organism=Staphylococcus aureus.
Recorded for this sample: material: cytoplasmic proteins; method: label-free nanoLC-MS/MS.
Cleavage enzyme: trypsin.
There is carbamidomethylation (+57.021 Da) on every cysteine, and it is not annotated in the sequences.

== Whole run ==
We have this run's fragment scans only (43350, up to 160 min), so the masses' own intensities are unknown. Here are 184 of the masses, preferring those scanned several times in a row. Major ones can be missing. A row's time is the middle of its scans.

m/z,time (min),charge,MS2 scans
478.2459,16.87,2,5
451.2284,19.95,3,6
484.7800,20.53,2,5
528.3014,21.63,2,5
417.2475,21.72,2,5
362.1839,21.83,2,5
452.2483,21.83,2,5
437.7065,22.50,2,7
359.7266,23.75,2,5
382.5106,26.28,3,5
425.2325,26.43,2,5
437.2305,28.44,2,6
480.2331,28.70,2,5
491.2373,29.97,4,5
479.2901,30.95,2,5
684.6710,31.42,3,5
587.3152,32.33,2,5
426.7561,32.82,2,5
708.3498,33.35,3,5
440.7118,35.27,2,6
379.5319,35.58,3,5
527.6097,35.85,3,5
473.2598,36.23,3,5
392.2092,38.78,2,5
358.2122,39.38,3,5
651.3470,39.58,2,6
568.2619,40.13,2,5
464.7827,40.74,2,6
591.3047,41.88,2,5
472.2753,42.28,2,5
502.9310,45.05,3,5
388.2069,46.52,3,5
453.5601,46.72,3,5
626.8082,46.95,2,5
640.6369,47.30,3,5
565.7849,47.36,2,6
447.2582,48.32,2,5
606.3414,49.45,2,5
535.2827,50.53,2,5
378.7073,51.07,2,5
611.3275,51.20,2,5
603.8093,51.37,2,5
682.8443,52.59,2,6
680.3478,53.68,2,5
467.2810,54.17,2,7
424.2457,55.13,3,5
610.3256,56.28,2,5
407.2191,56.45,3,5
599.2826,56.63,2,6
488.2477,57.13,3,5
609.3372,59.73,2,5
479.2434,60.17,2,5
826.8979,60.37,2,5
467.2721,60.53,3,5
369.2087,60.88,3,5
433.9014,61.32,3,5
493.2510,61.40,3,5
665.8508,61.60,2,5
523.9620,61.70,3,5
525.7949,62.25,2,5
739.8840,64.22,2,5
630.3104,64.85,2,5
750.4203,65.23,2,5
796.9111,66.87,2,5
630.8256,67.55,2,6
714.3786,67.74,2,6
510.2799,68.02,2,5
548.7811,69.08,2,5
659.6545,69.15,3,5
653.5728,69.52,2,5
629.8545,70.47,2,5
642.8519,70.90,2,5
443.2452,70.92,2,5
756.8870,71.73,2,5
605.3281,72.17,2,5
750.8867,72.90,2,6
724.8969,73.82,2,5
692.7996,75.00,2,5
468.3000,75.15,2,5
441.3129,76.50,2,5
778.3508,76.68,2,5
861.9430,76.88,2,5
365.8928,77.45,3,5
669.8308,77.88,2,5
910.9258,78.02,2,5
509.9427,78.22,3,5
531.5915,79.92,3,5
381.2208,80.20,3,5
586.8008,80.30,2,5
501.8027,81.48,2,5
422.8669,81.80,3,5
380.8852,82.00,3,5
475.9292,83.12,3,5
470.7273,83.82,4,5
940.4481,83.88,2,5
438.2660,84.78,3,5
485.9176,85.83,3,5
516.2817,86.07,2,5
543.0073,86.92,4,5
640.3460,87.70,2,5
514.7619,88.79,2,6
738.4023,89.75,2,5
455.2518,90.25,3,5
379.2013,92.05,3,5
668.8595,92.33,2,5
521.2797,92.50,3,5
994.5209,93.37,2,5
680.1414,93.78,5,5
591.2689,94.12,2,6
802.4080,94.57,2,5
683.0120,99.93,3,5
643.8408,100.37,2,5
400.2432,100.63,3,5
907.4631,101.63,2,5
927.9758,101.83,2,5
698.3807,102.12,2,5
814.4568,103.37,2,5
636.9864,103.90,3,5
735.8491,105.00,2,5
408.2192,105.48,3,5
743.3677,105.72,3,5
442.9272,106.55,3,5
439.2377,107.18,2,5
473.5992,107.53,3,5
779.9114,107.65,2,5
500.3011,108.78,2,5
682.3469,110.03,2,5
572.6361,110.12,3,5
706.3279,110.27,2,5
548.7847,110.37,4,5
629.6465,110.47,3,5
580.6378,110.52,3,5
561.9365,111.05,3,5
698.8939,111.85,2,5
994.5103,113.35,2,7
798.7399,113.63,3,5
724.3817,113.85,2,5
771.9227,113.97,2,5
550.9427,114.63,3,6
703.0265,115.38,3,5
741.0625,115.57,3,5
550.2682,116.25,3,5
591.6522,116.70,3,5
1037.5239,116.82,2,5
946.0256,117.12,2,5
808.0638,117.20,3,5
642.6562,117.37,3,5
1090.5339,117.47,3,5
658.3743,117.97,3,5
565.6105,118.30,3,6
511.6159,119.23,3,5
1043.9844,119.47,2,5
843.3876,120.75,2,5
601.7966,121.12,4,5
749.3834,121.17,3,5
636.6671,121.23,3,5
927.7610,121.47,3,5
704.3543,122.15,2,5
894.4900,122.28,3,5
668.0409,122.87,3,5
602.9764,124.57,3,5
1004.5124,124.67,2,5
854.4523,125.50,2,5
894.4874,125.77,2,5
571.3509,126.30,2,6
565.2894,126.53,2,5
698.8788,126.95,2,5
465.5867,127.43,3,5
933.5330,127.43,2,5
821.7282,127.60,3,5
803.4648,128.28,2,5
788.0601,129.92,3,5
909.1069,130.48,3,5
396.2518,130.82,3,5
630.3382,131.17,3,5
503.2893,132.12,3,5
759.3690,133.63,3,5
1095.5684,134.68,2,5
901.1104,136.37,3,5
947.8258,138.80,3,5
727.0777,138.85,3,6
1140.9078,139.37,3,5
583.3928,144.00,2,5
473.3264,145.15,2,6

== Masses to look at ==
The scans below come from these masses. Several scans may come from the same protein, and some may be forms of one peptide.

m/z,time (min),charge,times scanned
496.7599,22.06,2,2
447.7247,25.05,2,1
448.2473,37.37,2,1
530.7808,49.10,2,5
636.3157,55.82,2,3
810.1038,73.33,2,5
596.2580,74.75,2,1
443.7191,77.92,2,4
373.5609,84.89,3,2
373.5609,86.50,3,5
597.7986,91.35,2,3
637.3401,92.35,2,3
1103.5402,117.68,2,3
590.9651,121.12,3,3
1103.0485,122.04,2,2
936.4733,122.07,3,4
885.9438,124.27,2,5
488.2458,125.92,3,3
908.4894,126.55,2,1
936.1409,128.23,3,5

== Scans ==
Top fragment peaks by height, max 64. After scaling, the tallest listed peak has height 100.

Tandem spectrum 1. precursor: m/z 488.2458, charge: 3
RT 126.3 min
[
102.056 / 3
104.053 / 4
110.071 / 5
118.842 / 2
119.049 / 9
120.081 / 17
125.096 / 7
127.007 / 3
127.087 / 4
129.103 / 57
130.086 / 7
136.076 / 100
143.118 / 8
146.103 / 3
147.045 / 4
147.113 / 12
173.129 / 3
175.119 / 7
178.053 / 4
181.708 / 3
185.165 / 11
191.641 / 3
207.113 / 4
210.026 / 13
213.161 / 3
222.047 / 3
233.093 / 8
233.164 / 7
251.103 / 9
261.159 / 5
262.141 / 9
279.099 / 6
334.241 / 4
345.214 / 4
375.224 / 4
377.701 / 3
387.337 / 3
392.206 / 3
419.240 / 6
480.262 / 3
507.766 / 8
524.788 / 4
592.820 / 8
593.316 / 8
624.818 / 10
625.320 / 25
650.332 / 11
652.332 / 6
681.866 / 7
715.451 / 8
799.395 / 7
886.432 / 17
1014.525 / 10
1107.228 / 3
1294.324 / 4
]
Shortlist:
#1 YDGIKSFYNLDK: 0.99
Source protein: Enolase (eno, O69174)
Peak labels: 120.081: F immonium | 129.103: y1-H2O | 130.086: y1-NH3 | 136.076: Y immonium | 147.113: y1 | 251.103: a2 | 262.141: y2 | 279.099: b2 | 375.224: y3 | 507.766: y8++ | 592.820: y10++ | 650.332: y11++ | 652.332: y5 | 799.395: y6 | 886.432: y7 | 1014.525: y8

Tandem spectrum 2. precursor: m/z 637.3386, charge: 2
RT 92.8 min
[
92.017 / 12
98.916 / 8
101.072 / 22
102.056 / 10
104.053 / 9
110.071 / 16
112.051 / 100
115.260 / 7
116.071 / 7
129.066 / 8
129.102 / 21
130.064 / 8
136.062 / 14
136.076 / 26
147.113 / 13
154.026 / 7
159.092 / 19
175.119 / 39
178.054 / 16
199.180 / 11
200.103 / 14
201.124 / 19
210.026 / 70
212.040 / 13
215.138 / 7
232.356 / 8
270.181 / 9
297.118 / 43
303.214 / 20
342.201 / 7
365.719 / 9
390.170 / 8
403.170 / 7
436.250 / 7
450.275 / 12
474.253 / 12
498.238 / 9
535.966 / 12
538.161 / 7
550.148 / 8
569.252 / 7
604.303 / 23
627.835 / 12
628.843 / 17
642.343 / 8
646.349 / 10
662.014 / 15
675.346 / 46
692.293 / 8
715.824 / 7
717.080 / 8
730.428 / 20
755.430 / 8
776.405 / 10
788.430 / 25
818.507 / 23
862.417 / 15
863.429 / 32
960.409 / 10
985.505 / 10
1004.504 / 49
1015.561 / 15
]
Shortlist:
#1 LGVSELANVSER: 0.90
Source protein: Histidine ammonia-lyase (hutH, P64415)
Peak labels: 102.056: E immonium | 175.119: y1 | 270.181: b3 | 604.303: y5 | 675.346: y6 | 788.430: y7 | 1004.504: y9

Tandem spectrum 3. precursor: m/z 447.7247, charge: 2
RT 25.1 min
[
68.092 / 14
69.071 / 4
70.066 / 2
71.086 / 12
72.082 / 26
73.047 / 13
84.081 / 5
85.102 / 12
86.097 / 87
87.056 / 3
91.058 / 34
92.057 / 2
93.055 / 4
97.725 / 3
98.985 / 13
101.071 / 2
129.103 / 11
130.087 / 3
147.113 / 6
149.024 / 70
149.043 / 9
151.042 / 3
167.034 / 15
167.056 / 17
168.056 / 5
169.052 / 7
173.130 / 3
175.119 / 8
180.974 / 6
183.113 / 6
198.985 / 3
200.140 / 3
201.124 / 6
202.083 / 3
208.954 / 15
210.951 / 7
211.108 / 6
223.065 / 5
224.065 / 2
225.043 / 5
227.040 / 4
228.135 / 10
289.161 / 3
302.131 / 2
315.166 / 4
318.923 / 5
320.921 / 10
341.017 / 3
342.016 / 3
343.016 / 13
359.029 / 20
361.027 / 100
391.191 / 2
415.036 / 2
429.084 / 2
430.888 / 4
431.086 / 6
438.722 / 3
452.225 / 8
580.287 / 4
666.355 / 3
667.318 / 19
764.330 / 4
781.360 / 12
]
Shortlist:
#1 INSQYNR: 0.99
Source protein: Dihydroneopterin aldolase (folB, P56740)
Peak labels: 86.097: L/I immonium | 87.056: N immonium | 101.071: Q immonium | 175.119: y1 | 200.140: a2 | 211.108: b2-NH3 | 228.135: b2 | 289.161: y2 | 315.166: b3 | 391.191: y6++ | 438.722: prec-H2O++ | 452.225: y3 | 580.287: y4 | 667.318: y5 | 764.330: y6-NH3 | 781.360: y6

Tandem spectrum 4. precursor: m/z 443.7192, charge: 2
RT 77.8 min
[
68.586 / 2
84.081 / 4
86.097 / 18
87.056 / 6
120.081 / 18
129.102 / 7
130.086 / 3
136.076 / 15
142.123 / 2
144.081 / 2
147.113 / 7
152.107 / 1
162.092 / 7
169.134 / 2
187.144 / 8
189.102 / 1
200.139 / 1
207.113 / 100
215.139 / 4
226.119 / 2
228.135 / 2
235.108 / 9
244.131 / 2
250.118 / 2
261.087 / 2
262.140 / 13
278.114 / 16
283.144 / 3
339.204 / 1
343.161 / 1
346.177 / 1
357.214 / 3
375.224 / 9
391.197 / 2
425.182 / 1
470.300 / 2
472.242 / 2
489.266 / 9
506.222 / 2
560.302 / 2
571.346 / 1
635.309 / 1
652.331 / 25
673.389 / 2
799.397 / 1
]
Compared with scan 1, the neutral mass is about 576.29 Da lighter. The peaks in common include scan 1's y1, y2, y3, y5 and y6.
Shortlist:
#1 SFYNLDK: 0.99
Source protein: Enolase (eno, O69174)
Peak labels: 84.081: K-NH3 immonium | 86.097: L/I immonium | 87.056: N immonium | 120.081: F immonium | 129.102: y1-H2O | 130.086: y1-NH3 | 136.076: Y immonium | 147.113: y1 | 200.139: internal NL-CO | 207.113: a2 | 228.135: internal NL | 235.108: b2 | 244.131: y2-H2O | 250.118: internal YN-CO | 262.140: y2 | 278.114: internal YN | 343.161: internal NLD | 357.214: y3-H2O | 375.224: y3 | 391.197: y6-H2O++ | 425.182: internal FYN | 472.242: y4-NH3 | 489.266: y4 | 506.222: internal YNLD | 635.309: y5-NH3 | 652.331: y5 | 799.397: y6

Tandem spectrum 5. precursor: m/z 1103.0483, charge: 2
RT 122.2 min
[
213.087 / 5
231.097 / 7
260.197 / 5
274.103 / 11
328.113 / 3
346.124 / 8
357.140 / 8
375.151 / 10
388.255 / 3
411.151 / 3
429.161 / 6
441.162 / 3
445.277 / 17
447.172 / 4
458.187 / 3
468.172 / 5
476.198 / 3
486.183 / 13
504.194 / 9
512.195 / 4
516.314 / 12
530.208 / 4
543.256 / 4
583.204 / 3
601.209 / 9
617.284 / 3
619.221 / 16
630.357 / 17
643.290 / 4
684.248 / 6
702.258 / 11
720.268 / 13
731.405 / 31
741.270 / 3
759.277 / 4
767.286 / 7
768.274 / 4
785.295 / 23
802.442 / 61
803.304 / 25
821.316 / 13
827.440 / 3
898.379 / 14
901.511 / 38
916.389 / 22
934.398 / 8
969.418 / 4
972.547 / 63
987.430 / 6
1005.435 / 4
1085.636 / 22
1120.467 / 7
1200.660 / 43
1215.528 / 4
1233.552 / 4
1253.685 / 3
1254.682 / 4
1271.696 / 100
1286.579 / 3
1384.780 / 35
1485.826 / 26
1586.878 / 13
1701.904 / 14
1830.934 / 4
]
Shortlist:
#1 SGETEDTTIADIAVATNAGQIK: 0.99
Source protein: Enolase (eno, O69174)
Peak labels: 213.087: internal ET-H2O | 231.097: internal ET | 260.197: y2 | 274.103: b3 | 328.113: internal TED-H2O | 346.124: internal TED | 357.140: b4-H2O | 375.151: b4 | 388.255: y3 | 445.277: y4 | 447.172: internal TEDT | 476.198: a5 | 486.183: b5-H2O | 504.194: b5 | 516.314: y5 | 601.209: b6-H2O | 619.221: b6 | 630.357: y6 | 702.258: b7-H2O | 720.268: b7 | 731.405: y7 | 802.442: y8 | 803.304: b8-H2O | 821.316: b8 | 901.511: y9 | 916.389: b9-H2O | 934.398: b9 | 972.547: y10 | 987.430: b10-H2O | 1005.435: b10 | 1085.636: y11 | 1120.467: b11 | 1200.660: y12 | 1215.528: b12-H2O | 1233.552: b12 | 1253.685: y13-H2O | 1254.682: y13-H2O iso1 | 1271.696: y13 | 1286.579: b13-H2O | 1384.780: y14 | 1485.826: y15 | 1586.878: y16 | 1701.904: y17 | 1830.934: y18

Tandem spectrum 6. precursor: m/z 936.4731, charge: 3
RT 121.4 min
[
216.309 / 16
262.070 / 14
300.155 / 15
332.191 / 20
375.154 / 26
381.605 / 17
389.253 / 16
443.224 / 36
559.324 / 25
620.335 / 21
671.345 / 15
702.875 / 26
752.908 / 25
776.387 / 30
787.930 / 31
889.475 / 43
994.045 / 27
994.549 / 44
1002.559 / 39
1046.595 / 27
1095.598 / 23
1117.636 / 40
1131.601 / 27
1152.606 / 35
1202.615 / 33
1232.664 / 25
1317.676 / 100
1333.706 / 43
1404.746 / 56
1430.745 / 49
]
Against scan 5, the neutral mass is about 602.32 Da heavier. Recurring here: scan 5's b4. Shifted by that mass: that scan's y6 to 1232.664 (y12 here), y7 to 1333.706 (y13 here), y8 to 1404.746 (y14 here).
Shortlist:
#1 SGETEDTTIADIAVATN(deam)AGQIKTGSLSR: 0.90
Source protein: Enolase (eno, O69174)
Peak labels: 300.155: internal IAD | 375.154: b4 | 559.324: y11++ | 620.335: y6 | 702.875: y14++ | 787.930: y16++ | 994.045: y20++ | 994.549: y20++ iso1 | 1046.595: y10 | 1117.636: y11 | 1152.606: y23++ | 1232.664: y12 | 1333.706: y13 | 1404.746: y14

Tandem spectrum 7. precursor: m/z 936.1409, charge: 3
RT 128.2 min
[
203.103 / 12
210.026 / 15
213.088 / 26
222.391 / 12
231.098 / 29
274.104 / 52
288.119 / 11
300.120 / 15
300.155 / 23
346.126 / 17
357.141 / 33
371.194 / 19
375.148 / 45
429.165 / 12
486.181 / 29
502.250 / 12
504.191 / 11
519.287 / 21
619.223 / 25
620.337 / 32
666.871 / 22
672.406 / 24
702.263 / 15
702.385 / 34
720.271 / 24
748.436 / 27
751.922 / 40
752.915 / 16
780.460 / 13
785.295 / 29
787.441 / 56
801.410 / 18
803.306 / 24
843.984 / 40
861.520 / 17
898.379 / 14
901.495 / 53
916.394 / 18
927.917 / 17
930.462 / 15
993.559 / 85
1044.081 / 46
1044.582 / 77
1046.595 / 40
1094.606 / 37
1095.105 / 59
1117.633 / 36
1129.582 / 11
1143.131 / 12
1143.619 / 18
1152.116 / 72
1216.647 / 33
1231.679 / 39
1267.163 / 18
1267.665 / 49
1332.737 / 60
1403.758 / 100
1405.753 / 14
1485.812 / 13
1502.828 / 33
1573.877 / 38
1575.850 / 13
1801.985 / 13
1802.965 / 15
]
Compared with scan 6, this peptide measures about 1.00 Da lighter. The peaks in common include scan 6's b4, y6, y10 and y11. Shifted by that mass, divided by the ion's charge: scan 6's y12 to 1231.679, y13 to 1332.737, y14 to 1403.758, y14++ to 702.385, y16++ to 787.441.
Shortlist:
#1 SGETEDTTIADIAVATNAGQIKTGSLSR: 0.99
Source protein: Enolase (eno, O69174)
Peak labels: 203.103: internal TT | 213.088: internal ET-H2O | 231.098: internal ET | 274.104: b3 | 288.119: internal GET | 300.155: internal IAD | 346.126: internal TED | 357.141: b4-H2O | 371.194: internal ADIA | 375.148: b4 | 486.181: b5-H2O | 504.191: b5 | 519.287: y5 | 619.223: b6 | 620.337: y6 | 666.871: y13++ | 702.263: b7-H2O | 702.385: y14++ | 720.271: b7 | 748.436: y7 | 751.922: y15++ | 787.441: y16++ | 803.306: b8-H2O | 843.984: y17++ | 861.520: y8 | 901.495: y18++ | 916.394: b9-H2O | 930.462: prec-NH3+++ | 993.559: y20++ | 1044.081: y21++ | 1044.582: y21++ iso1 | 1046.595: y10 | 1094.606: y22++ | 1095.105: y22++ iso1 | 1117.633: y11 | 1143.619: y23-NH3++ | 1152.116: y23++ | 1216.647: y24++ | 1231.679: y12 | 1267.163: y25++ | 1267.665: y25++ iso1 | 1332.737: y13 | 1403.758: y14 | 1485.812: y15-NH3 | 1502.828: y15 | 1573.877: y16 | 1801.985: y18

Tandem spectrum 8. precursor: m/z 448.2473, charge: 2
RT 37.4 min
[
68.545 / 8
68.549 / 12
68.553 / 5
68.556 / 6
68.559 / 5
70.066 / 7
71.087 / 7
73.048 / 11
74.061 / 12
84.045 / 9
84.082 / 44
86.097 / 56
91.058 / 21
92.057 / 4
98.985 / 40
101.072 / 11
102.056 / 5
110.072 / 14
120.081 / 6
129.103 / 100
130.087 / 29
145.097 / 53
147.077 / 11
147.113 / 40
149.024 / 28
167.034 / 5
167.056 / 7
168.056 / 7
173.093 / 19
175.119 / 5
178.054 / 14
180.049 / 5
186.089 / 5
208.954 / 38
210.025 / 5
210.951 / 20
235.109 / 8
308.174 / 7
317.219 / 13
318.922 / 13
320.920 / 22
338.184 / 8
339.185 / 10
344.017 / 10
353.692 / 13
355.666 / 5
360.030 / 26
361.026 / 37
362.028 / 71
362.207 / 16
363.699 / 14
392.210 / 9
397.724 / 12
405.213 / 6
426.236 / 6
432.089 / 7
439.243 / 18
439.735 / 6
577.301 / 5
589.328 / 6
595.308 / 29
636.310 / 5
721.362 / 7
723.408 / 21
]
Shortlist:
#1 TAKYDGIK: 0.99
Source protein: Enolase (eno, O69174)
Peak labels: 74.061: a1 | 84.082: K-NH3 immonium | 86.097: L/I immonium | 129.103: y1-H2O | 130.087: y1-NH3 | 145.097: a2 | 147.113: y1 | 173.093: b2 | 317.219: y3 | 353.692: y6-NH3++ | 362.207: y6++ | 397.724: y7++ | 439.243: prec-H2O++ | 439.735: prec-NH3++ | 577.301: y5-H2O | 595.308: y5 | 636.310: b6 | 723.408: y6

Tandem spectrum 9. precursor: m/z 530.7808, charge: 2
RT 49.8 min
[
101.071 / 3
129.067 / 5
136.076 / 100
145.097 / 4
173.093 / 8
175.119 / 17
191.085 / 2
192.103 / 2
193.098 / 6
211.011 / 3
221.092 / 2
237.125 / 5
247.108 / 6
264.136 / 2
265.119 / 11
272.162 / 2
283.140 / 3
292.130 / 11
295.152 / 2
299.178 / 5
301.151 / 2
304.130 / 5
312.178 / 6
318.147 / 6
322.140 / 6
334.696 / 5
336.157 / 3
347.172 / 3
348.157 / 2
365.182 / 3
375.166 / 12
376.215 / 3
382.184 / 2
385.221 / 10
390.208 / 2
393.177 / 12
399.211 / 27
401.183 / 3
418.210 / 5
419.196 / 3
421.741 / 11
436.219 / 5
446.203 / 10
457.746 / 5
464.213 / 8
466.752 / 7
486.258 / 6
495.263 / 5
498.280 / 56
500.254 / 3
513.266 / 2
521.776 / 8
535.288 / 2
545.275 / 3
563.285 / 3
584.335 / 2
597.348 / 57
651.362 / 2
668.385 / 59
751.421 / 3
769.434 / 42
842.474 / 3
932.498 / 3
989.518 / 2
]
Shortlist:
#1 AGYTAVVSHR: 0.99
Source protein: Enolase (eno, O69174)
Peak labels: 101.071: a2 | 129.067: b2 | 136.076: Y immonium | 145.097: internal TA-CO | 173.093: internal TA | 175.119: y1 | 193.098: internal GY-CO | 221.092: internal GY | 237.125: internal YT-CO | 247.108: internal YT-H2O | 264.136: a3 | 265.119: internal YT | 272.162: internal TAV | 292.130: b3 | 295.152: y2-NH3 | 299.178: y5++ | 304.130: internal GYT-H2O | 312.178: y2 | 318.147: internal YTA-H2O | 322.140: internal GYT | 334.696: y6++ | 336.157: internal YTA | 365.182: a4 | 375.166: b4-H2O | 376.215: y7-H2O++ | 382.184: y3-NH3 | 385.221: y7++ | 393.177: b4 | 399.211: y3 | 436.219: a5 | 446.203: b5-H2O | 457.746: y8-H2O++ | 464.213: b5 | 466.752: y8++ | 486.258: y9-H2O++ | 495.263: y9++ | 498.280: y4 | 521.776: prec-H2O++ | 535.288: a6 | 545.275: b6-H2O | 563.285: b6 | 597.348: y5 | 651.362: y6-NH3 | 668.385: y6 | 751.421: y7-H2O | 769.434: y7 | 932.498: y8 | 989.518: y9

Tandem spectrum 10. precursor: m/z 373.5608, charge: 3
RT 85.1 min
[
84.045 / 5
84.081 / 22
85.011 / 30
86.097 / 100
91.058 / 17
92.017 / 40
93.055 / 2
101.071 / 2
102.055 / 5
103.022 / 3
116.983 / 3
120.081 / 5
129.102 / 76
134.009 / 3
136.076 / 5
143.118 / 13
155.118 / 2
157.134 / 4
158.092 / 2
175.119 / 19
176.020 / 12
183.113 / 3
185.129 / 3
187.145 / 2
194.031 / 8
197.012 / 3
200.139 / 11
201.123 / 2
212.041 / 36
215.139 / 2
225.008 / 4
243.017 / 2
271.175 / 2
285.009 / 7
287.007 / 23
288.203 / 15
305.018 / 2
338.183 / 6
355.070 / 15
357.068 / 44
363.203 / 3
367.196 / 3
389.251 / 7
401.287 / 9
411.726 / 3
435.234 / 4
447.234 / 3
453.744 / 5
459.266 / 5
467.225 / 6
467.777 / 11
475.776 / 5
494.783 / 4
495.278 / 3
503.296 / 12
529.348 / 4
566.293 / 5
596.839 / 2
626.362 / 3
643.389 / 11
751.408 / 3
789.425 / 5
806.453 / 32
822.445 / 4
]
Shortlist:
#1 IAKYNQLLR: 0.99
Source protein: Enolase (eno, O69174)
Peak labels: 84.045: Q-NH3 immonium | 84.081: K-NH3 immonium | 86.097: L/I immonium | 101.071: Q immonium | 136.076: Y immonium | 157.134: a2 | 158.092: y1-NH3 | 175.119: y1 | 185.129: b2 | 271.175: y2-NH3 | 288.203: y2 | 363.203: internal AKY | 401.287: y3 | 459.266: b4-NH3 | 467.777: y7++ | 494.783: y8-NH3++ | 503.296: y8++ | 529.348: y4 | 626.362: y5-NH3 | 643.389: y5 | 789.425: y6-NH3 | 806.453: y6
Another precursor seems to contribute: AVEEIKAGKVEYR (4+, m/z 373.71): 338.183: y2 | 467.225: y3 | 566.293: y4 | 751.408: y6 | 822.445: y7

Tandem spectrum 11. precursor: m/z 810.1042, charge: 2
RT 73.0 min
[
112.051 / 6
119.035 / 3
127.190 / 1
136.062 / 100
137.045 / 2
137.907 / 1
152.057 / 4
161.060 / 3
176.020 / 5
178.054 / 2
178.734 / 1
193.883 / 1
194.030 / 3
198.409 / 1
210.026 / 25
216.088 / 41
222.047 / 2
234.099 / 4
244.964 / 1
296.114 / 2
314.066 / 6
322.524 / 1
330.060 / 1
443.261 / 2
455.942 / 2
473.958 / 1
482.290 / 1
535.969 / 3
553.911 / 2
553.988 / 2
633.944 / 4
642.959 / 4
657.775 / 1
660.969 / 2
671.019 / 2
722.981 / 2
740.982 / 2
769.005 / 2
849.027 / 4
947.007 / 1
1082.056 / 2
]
Shortlist: unassigned

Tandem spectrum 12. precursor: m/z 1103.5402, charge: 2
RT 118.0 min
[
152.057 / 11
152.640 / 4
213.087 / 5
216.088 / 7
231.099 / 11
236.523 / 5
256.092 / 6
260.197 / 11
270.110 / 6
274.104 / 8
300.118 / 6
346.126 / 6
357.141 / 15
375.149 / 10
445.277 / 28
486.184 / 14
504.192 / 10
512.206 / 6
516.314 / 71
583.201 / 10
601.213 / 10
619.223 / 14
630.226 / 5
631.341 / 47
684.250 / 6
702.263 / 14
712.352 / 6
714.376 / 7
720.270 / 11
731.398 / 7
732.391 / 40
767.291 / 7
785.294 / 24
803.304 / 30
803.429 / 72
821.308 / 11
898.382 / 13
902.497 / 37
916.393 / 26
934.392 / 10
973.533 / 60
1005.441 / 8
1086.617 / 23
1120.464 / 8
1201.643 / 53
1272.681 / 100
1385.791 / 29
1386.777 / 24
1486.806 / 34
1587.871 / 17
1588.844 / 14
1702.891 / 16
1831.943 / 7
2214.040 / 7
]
Against scan 5, the neutral mass is about 0.98 Da heavier. Recurring here: scan 5's b7, b8, b9, b10, b11, y2, y4 and y5. Moved by the same mass: scan 5's y6 to 631.341, y7 to 732.391, y8 to 803.429, y9 to 902.497, y10 to 973.533.
Shortlist:
#1 SGETEDTTIADIAVATN(deam)AGQIK: 0.99
Source protein: Enolase (eno, O69174)
Peak labels: 213.087: internal ET-H2O | 231.099: internal ET | 256.092: b3-H2O | 260.197: y2 | 274.104: b3 | 346.126: internal TED | 357.141: b4-H2O | 375.149: b4 | 445.277: y4 | 486.184: b5-H2O | 504.192: b5 | 516.314: y5 | 601.213: b6-H2O | 619.223: b6 | 631.341: y6 | 702.263: b7-H2O | 714.376: y7-H2O | 720.270: b7 | 732.391: y7 | 803.304: b8-H2O | 803.429: y8 | 821.308: b8 | 902.497: y9 | 916.393: b9-H2O | 934.392: b9 | 973.533: y10 | 1005.441: b10 | 1086.617: y11 | 1120.464: b11 | 1201.643: y12 | 1272.681: y13 | 1486.806: y15 | 1587.871: y16 | 1702.891: y17 | 1831.943: y18

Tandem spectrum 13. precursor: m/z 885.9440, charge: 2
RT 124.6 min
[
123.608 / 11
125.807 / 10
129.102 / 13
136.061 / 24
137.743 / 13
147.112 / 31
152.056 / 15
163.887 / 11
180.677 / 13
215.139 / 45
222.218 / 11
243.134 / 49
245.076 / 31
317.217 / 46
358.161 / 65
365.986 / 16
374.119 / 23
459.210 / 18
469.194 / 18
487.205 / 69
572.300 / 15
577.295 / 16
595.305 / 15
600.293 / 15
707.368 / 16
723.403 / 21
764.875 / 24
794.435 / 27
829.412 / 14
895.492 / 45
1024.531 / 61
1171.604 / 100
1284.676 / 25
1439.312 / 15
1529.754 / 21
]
Against scan 8, this peptide measures about 875.39 Da heavier. The peaks in common include scan 8's y1, y3, y5 and y6.
Shortlist:
#1 IEDELFETAKYDGIK: 0.99
Source protein: Enolase (eno, O69174)
Peak labels: 129.102: y1-H2O | 147.112: y1 | 215.139: a2 | 243.134: b2 | 245.076: internal ED | 317.217: y3 | 358.161: b3 | 374.119: internal EDE | 459.210: a4 | 469.194: b4-H2O | 487.205: b4 | 577.295: y5-H2O | 595.305: y5 | 600.293: b5 | 707.368: y12++ | 723.403: y6 | 764.875: y13++ | 794.435: y7 | 829.412: y14++ | 895.492: y8 | 1024.531: y9 | 1171.604: y10 | 1284.676: y11

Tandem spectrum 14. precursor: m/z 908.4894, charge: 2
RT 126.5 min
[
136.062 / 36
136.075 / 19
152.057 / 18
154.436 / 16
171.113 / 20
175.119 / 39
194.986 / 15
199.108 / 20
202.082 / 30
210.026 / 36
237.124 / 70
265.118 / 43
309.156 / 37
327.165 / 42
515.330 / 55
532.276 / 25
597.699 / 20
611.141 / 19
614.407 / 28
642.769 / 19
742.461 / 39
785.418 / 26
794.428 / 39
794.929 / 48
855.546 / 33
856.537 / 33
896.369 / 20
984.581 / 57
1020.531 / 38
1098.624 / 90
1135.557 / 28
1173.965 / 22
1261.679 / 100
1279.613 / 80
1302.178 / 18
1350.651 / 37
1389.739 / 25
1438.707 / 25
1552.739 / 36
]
Shortlist:
#1 IDPTQYNELQVNLIR: 0.90
Source protein: Histidine ammonia-lyase (hutH, P64415)
Peak labels: 136.075: Y immonium | 175.119: y1 | 309.156: internal PTQ-H2O | 327.165: internal PTQ | 515.330: y4 | 614.407: y5 | 742.461: y6 | 785.418: y13-H2O++ | 794.428: y13++ | 794.929: y13++ iso1 | 855.546: y7 | 984.581: y8 | 1098.624: y9 | 1261.679: y10 | 1389.739: y11
Another precursor seems to contribute: TYNSAGSDFDLLEVER (2+, m/z 908.42): 265.118: b2 | 532.276: y4 | 1020.531: y8 | 1135.557: y9 | 1279.613: y11 | 1350.651: y12

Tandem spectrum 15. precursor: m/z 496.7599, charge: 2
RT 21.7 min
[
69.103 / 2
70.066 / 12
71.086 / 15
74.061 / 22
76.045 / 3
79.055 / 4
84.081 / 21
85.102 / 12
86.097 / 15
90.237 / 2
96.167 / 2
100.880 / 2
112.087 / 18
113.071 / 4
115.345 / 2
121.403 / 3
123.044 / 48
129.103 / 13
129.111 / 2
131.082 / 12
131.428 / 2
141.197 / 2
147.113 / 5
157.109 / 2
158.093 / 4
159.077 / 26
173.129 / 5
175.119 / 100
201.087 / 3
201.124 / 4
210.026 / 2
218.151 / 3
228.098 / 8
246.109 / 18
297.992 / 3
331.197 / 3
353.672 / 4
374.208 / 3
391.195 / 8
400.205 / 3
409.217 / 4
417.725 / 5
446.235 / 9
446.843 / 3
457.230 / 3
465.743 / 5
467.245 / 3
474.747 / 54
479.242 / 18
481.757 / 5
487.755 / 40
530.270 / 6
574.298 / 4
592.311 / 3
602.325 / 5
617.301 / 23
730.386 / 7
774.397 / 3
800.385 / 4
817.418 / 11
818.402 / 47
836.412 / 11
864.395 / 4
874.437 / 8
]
Shortlist:
#1 TGSLSRTDR: 0.99
Source protein: Enolase (eno, O69174)
Peak labels: 74.061: a1 | 86.097: L/I immonium | 112.087: R-NH3 immonium | 131.082: a2 | 157.109: y1-H2O | 158.093: y1-NH3 | 159.077: b2 | 173.129: internal SL-CO | 175.119: y1 | 201.124: internal SL | 228.098: b3-H2O | 246.109: b3 | 374.208: y6++ | 391.195: y3 | 409.217: y7-NH3++ | 417.725: y7++ | 446.235: y8++ | 487.755: prec-H2O++ | 530.270: y4-NH3 | 602.325: b6 | 617.301: y5-NH3 | 730.386: y6-NH3 | 800.385: b8-H2O | 817.418: y7-NH3 | 818.402: b8 | 874.437: y8-NH3

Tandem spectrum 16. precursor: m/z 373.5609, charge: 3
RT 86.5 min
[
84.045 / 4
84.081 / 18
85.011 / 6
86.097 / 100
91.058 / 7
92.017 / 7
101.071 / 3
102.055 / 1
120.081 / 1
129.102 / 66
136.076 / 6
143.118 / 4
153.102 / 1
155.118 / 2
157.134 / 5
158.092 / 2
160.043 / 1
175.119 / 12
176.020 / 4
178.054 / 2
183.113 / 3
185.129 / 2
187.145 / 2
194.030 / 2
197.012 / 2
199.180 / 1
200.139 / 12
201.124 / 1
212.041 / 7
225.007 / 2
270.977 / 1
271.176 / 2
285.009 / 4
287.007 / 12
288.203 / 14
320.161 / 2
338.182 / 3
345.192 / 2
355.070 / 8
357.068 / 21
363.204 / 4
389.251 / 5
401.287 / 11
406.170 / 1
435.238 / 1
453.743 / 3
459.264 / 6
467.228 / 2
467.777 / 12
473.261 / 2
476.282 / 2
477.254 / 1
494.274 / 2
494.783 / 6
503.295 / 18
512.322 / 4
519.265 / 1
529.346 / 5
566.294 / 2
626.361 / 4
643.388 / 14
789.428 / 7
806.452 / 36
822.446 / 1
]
The same precursor as scan 10. Recurring here: scan 10's y1, y2, y3, y4, y5, y6, y7++ and y8++.
Shortlist:
#1 IAKYNQLLR: 0.99
Source protein: Enolase (eno, O69174)
Peak labels: 84.045: Q-NH3 immonium | 84.081: K-NH3 immonium | 86.097: L/I immonium | 101.071: Q immonium | 136.076: Y immonium | 157.134: a2 | 158.092: y1-NH3 | 175.119: y1 | 185.129: b2 | 200.139: internal AK | 271.176: y2-NH3 | 288.203: y2 | 363.204: internal AKY | 401.287: y3 | 406.170: internal YNQ | 459.264: b4-NH3 | 467.777: y7++ | 476.282: b4 | 494.783: y8-NH3++ | 503.295: y8++ | 512.322: y4-NH3 | 529.346: y4 | 626.361: y5-NH3 | 643.388: y5 | 789.428: y6-NH3 | 806.452: y6

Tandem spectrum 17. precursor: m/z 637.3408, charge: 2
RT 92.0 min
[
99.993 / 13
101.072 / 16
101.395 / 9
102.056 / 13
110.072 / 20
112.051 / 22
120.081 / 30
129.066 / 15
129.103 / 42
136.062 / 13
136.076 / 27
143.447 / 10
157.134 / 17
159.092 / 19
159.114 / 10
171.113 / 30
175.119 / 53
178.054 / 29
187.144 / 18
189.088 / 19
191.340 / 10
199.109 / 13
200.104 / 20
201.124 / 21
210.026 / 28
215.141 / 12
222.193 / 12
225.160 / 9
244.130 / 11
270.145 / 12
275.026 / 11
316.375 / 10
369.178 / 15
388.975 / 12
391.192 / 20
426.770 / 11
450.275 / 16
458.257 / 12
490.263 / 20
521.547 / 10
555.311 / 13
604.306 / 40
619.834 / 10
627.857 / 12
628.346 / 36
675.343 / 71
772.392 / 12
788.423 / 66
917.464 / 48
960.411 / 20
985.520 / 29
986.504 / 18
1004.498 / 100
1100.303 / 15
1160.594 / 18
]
The same precursor as scan 2. Shared peaks include that scan's y1, y5, y6, y7 and y9.
Shortlist:
#1 LGVSELANVSER: 0.99
Source protein: Histidine ammonia-lyase (hutH, P64415)
Peak labels: 102.056: E immonium | 171.113: b2 | 175.119: y1 | 244.130: internal GVS | 391.192: y3 | 490.263: y4 | 604.306: y5 | 675.343: y6 | 788.423: y7 | 917.464: y8 | 986.504: y9-H2O | 1004.498: y9 | 1160.594: y11

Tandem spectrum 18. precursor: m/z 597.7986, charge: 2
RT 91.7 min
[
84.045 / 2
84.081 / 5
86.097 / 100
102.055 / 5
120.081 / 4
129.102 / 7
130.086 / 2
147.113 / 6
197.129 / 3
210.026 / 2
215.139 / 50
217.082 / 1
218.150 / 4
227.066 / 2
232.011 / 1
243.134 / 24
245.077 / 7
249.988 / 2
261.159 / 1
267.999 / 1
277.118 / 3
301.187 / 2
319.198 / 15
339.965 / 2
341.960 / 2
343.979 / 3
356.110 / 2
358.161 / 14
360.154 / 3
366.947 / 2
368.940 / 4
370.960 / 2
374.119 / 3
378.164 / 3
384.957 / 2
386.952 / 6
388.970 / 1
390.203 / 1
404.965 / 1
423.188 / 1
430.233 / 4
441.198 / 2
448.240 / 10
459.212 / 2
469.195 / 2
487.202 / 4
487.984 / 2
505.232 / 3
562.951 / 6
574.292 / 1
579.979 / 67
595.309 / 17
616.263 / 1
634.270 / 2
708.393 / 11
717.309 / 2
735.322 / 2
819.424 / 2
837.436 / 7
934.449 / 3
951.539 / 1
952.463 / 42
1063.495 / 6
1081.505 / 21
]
Against scan 13, the neutral mass is about 576.29 Da lighter. Shared peaks include scan 13's b2, b3, b4 and y1. Shifted by that mass: that scan's y7 to 218.150 (y2 here), y8 to 319.198 (y3 here), y9 to 448.240 (y4 here), y10 to 595.309 (y5 here), y11 to 708.393 (y6 here).
Shortlist:
#1 IEDELFETAK: 0.99
Source protein: Enolase (eno, O69174)
Peak labels: 84.045: E-H2O immonium | 84.081: K-NH3 immonium | 86.097: L/I immonium | 102.055: E immonium | 120.081: F immonium | 129.102: y1-H2O | 130.086: y1-NH3 | 147.113: y1 | 215.139: a2 | 217.082: internal ED-CO | 218.150: y2 | 227.066: internal ED-H2O | 243.134: b2 | 245.077: internal ED | 261.159: internal LF | 277.118: internal FE | 301.187: y3-H2O | 319.198: y3 | 356.110: internal EDE-H2O | 358.161: b3 | 360.154: internal FET-H2O | 374.119: internal EDE | 378.164: internal FET | 390.203: internal ELF | 430.233: y4-H2O | 448.240: y4 | 459.212: a4 | 469.195: b4-H2O | 487.202: b4 | 505.232: internal DELF | 595.309: y5 | 708.393: y6 | 819.424: y7-H2O | 837.436: y7 | 934.449: y8-H2O | 952.463: y8 | 1063.495: y9-H2O | 1081.505: y9

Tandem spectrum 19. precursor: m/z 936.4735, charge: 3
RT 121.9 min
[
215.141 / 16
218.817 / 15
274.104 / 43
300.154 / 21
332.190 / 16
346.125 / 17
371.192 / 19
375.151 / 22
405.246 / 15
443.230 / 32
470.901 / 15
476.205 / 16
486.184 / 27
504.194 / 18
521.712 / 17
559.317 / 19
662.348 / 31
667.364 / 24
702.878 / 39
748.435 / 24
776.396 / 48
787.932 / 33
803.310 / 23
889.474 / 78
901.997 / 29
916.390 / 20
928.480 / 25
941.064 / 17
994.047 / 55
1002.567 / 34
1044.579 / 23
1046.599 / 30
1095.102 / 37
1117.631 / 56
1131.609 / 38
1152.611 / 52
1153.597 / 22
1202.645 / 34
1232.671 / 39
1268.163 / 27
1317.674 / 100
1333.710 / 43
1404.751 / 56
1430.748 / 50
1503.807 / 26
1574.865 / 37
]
The same precursor as scan 6. The peaks in common include that scan's y11++, y12, y13, y14, y14++, y16++, y20++ and y23++.
Shortlist:
#1 SGETEDTTIADIAVATN(deam)AGQIKTGSLSR: 0.99
Source protein: Enolase (eno, O69174)
Peak labels: 215.141: internal TI | 274.104: b3 | 300.154: internal IAD | 346.125: internal TED | 371.192: internal ADIA | 375.151: b4 | 486.184: b5-H2O | 504.194: b5 | 559.317: y11++ | 667.364: y13++ | 702.878: y14++ | 748.435: y7 | 787.932: y16++ | 803.310: b8-H2O | 901.997: y18++ | 916.390: b9-H2O | 994.047: y20++ | 1044.579: y21++ | 1046.599: y10 | 1095.102: y22++ | 1117.631: y11 | 1152.611: y23++ | 1232.671: y12 | 1333.710: y13 | 1404.751: y14 | 1503.807: y15 | 1574.865: y16

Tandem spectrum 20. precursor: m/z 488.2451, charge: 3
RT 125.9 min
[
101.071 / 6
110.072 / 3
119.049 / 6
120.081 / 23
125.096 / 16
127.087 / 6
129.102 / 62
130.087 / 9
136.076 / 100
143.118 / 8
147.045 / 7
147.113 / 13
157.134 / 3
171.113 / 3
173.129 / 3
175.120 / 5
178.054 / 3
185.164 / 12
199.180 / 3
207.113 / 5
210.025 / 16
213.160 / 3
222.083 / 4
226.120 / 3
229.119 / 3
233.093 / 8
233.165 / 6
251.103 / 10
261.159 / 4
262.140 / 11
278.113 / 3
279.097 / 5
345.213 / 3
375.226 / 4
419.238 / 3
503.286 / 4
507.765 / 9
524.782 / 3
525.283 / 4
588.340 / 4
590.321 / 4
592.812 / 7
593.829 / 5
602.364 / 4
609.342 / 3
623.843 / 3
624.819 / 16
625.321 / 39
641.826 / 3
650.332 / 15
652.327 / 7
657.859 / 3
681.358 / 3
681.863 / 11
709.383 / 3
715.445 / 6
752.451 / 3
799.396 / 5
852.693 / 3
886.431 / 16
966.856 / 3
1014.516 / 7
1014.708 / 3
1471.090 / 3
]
The same precursor as scan 1 and at about the same time. Recurring here: scan 1's y3, y5, y6, y7, y8, y8++, y10++ and y11++.
Shortlist:
#1 YDGIKSFYNLDK: 0.99
Source protein: Enolase (eno, O69174)
Peak labels: 120.081: F immonium | 129.102: y1-H2O | 130.087: y1-NH3 | 136.076: Y immonium | 143.118: internal GI-CO | 147.113: y1 | 171.113: internal GI | 229.119: internal LD | 251.103: a2 | 262.140: y2 | 278.113: internal YN | 279.097: b2 | 375.226: y3 | 507.765: y8++ | 592.812: y10++ | 641.826: y11-NH3++ | 650.332: y11++ | 652.327: y5 | 799.396: y6 | 886.431: y7 | 1014.516: y8

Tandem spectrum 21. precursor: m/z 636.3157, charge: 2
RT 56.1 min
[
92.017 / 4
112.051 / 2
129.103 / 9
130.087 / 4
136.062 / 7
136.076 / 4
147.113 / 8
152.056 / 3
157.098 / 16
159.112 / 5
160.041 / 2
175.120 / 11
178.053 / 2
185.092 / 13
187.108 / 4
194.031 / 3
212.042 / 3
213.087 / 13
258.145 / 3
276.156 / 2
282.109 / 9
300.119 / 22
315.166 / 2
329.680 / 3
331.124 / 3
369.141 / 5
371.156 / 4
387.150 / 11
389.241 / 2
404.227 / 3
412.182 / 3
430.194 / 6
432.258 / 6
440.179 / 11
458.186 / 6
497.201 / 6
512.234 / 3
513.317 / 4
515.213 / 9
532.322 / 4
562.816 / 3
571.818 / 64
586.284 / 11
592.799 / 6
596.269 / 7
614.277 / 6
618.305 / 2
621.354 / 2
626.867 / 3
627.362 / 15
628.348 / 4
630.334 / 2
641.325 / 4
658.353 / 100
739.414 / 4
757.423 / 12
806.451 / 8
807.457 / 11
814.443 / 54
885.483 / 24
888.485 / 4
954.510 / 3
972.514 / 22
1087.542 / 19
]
Shortlist: none found

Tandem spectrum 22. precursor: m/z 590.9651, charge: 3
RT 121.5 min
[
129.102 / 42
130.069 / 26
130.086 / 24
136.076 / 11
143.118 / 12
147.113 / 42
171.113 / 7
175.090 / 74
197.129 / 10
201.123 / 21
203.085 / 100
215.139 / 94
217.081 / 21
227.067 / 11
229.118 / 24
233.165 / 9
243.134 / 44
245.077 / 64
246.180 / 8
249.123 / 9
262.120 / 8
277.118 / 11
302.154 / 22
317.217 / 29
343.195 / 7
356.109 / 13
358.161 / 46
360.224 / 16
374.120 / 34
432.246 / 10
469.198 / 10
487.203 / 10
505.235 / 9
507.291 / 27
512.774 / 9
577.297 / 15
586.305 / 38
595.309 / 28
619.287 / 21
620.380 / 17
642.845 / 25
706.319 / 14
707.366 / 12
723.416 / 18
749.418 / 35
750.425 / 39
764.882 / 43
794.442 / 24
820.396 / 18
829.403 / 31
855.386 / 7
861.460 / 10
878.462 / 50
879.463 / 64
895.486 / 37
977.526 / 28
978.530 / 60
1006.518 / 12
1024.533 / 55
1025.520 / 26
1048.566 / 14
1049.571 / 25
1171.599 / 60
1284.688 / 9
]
Same neutral mass as scan 13, in a different charge state, but 3 min earlier. The peaks in common include scan 13's y7, y8, y9, y10, y11, y12++, y13++ and y14++.
Shortlist:
#1 IEDELFETAKYDGIK: 0.99
Source protein: Enolase (eno, O69174)
Peak labels: 129.102: y1-H2O | 130.086: y1-NH3 | 136.076: Y immonium | 143.118: internal GI-CO | 147.113: y1 | 171.113: internal GI | 215.139: a2 | 217.081: internal ED-CO | 227.067: internal ED-H2O | 243.134: b2 | 245.077: internal ED | 249.123: internal FE-CO | 277.118: internal FE | 317.217: y3 | 356.109: internal EDE-H2O | 358.161: b3 | 374.120: internal EDE | 432.246: y4 | 469.198: b4-H2O | 487.203: b4 | 512.774: y9++ | 577.297: y5-H2O | 586.305: y10++ | 595.309: y5 | 642.845: y11++ | 707.366: y12++ | 764.882: y13++ | 794.442: y7 | 820.396: y14-H2O++ | 829.403: y14++ | 878.462: y8-NH3 | 895.486: y8 | 1006.518: y9-H2O | 1024.533: y9 | 1171.599: y10 | 1284.688: y11

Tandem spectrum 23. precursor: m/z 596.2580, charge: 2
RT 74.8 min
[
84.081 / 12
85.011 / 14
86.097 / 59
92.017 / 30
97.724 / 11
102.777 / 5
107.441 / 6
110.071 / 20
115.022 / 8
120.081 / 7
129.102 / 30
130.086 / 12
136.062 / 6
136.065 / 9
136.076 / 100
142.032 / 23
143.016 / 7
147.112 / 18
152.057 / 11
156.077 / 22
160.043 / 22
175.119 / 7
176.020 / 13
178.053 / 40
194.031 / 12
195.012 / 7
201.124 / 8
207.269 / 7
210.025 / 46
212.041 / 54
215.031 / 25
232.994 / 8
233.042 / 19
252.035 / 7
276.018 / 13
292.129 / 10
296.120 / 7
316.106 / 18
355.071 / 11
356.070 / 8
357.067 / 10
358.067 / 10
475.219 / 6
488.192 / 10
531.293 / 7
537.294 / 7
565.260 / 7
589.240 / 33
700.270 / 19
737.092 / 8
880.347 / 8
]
Shortlist:
#1 (pyro)-QSIYQTTACH: 0.99
Source protein: Histidine ammonia-lyase (hutH, P64415)
Peak labels: 86.097: L/I immonium | 110.071: H immonium | 136.076: Y immonium | 156.077: y1 | 316.106: y2 | 475.219: b4 | 488.192: y4 | 589.240: y5 | 700.270: y6-NH3

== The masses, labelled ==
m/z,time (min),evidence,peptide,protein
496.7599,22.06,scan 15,TGSLSRTDR,eno
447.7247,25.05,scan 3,INSQYNR,folB
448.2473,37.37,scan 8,TAKYDGIK,eno
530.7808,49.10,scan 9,AGYTAVVSHR,eno
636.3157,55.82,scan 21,unlabelled,-
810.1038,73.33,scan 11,unlabelled,-
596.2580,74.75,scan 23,(pyro)-QSIYQTTACH,hutH
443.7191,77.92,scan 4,SFYNLDK,eno
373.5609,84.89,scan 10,IAKYNQLLR,eno
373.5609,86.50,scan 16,IAKYNQLLR,eno
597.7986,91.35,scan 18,IEDELFETAK,eno
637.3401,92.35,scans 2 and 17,LGVSELANVSER,hutH
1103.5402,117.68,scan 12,SGETEDTTIADIAVATN(deam)AGQIK,eno
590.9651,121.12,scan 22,IEDELFETAKYDGIK,eno
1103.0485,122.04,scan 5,SGETEDTTIADIAVATNAGQIK,eno
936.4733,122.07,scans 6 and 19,SGETEDTTIADIAVATN(deam)AGQIKTGSLSR,eno
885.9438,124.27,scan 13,IEDELFETAKYDGIK,eno
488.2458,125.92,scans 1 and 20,YDGIKSFYNLDK,eno
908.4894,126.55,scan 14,IDPTQYNELQVNLIR,hutH
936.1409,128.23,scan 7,SGETEDTTIADIAVATNAGQIKTGSLSR,eno

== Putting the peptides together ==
- Scans 1, 4, 5, 6, 7, 8, 9, 10, 12, 13, 15, 16, 18, 19, 20 and 22: 10 peptides of Enolase (eno, O69174). These scans cover residues 363-434 of its 434 residues.
- Scans 2, 14, 17 and 23: 3 peptides of Histidine ammonia-lyase (hutH, P64415). These scans cover residues 67-81, 343-354 and 495-504 of its 504 residues.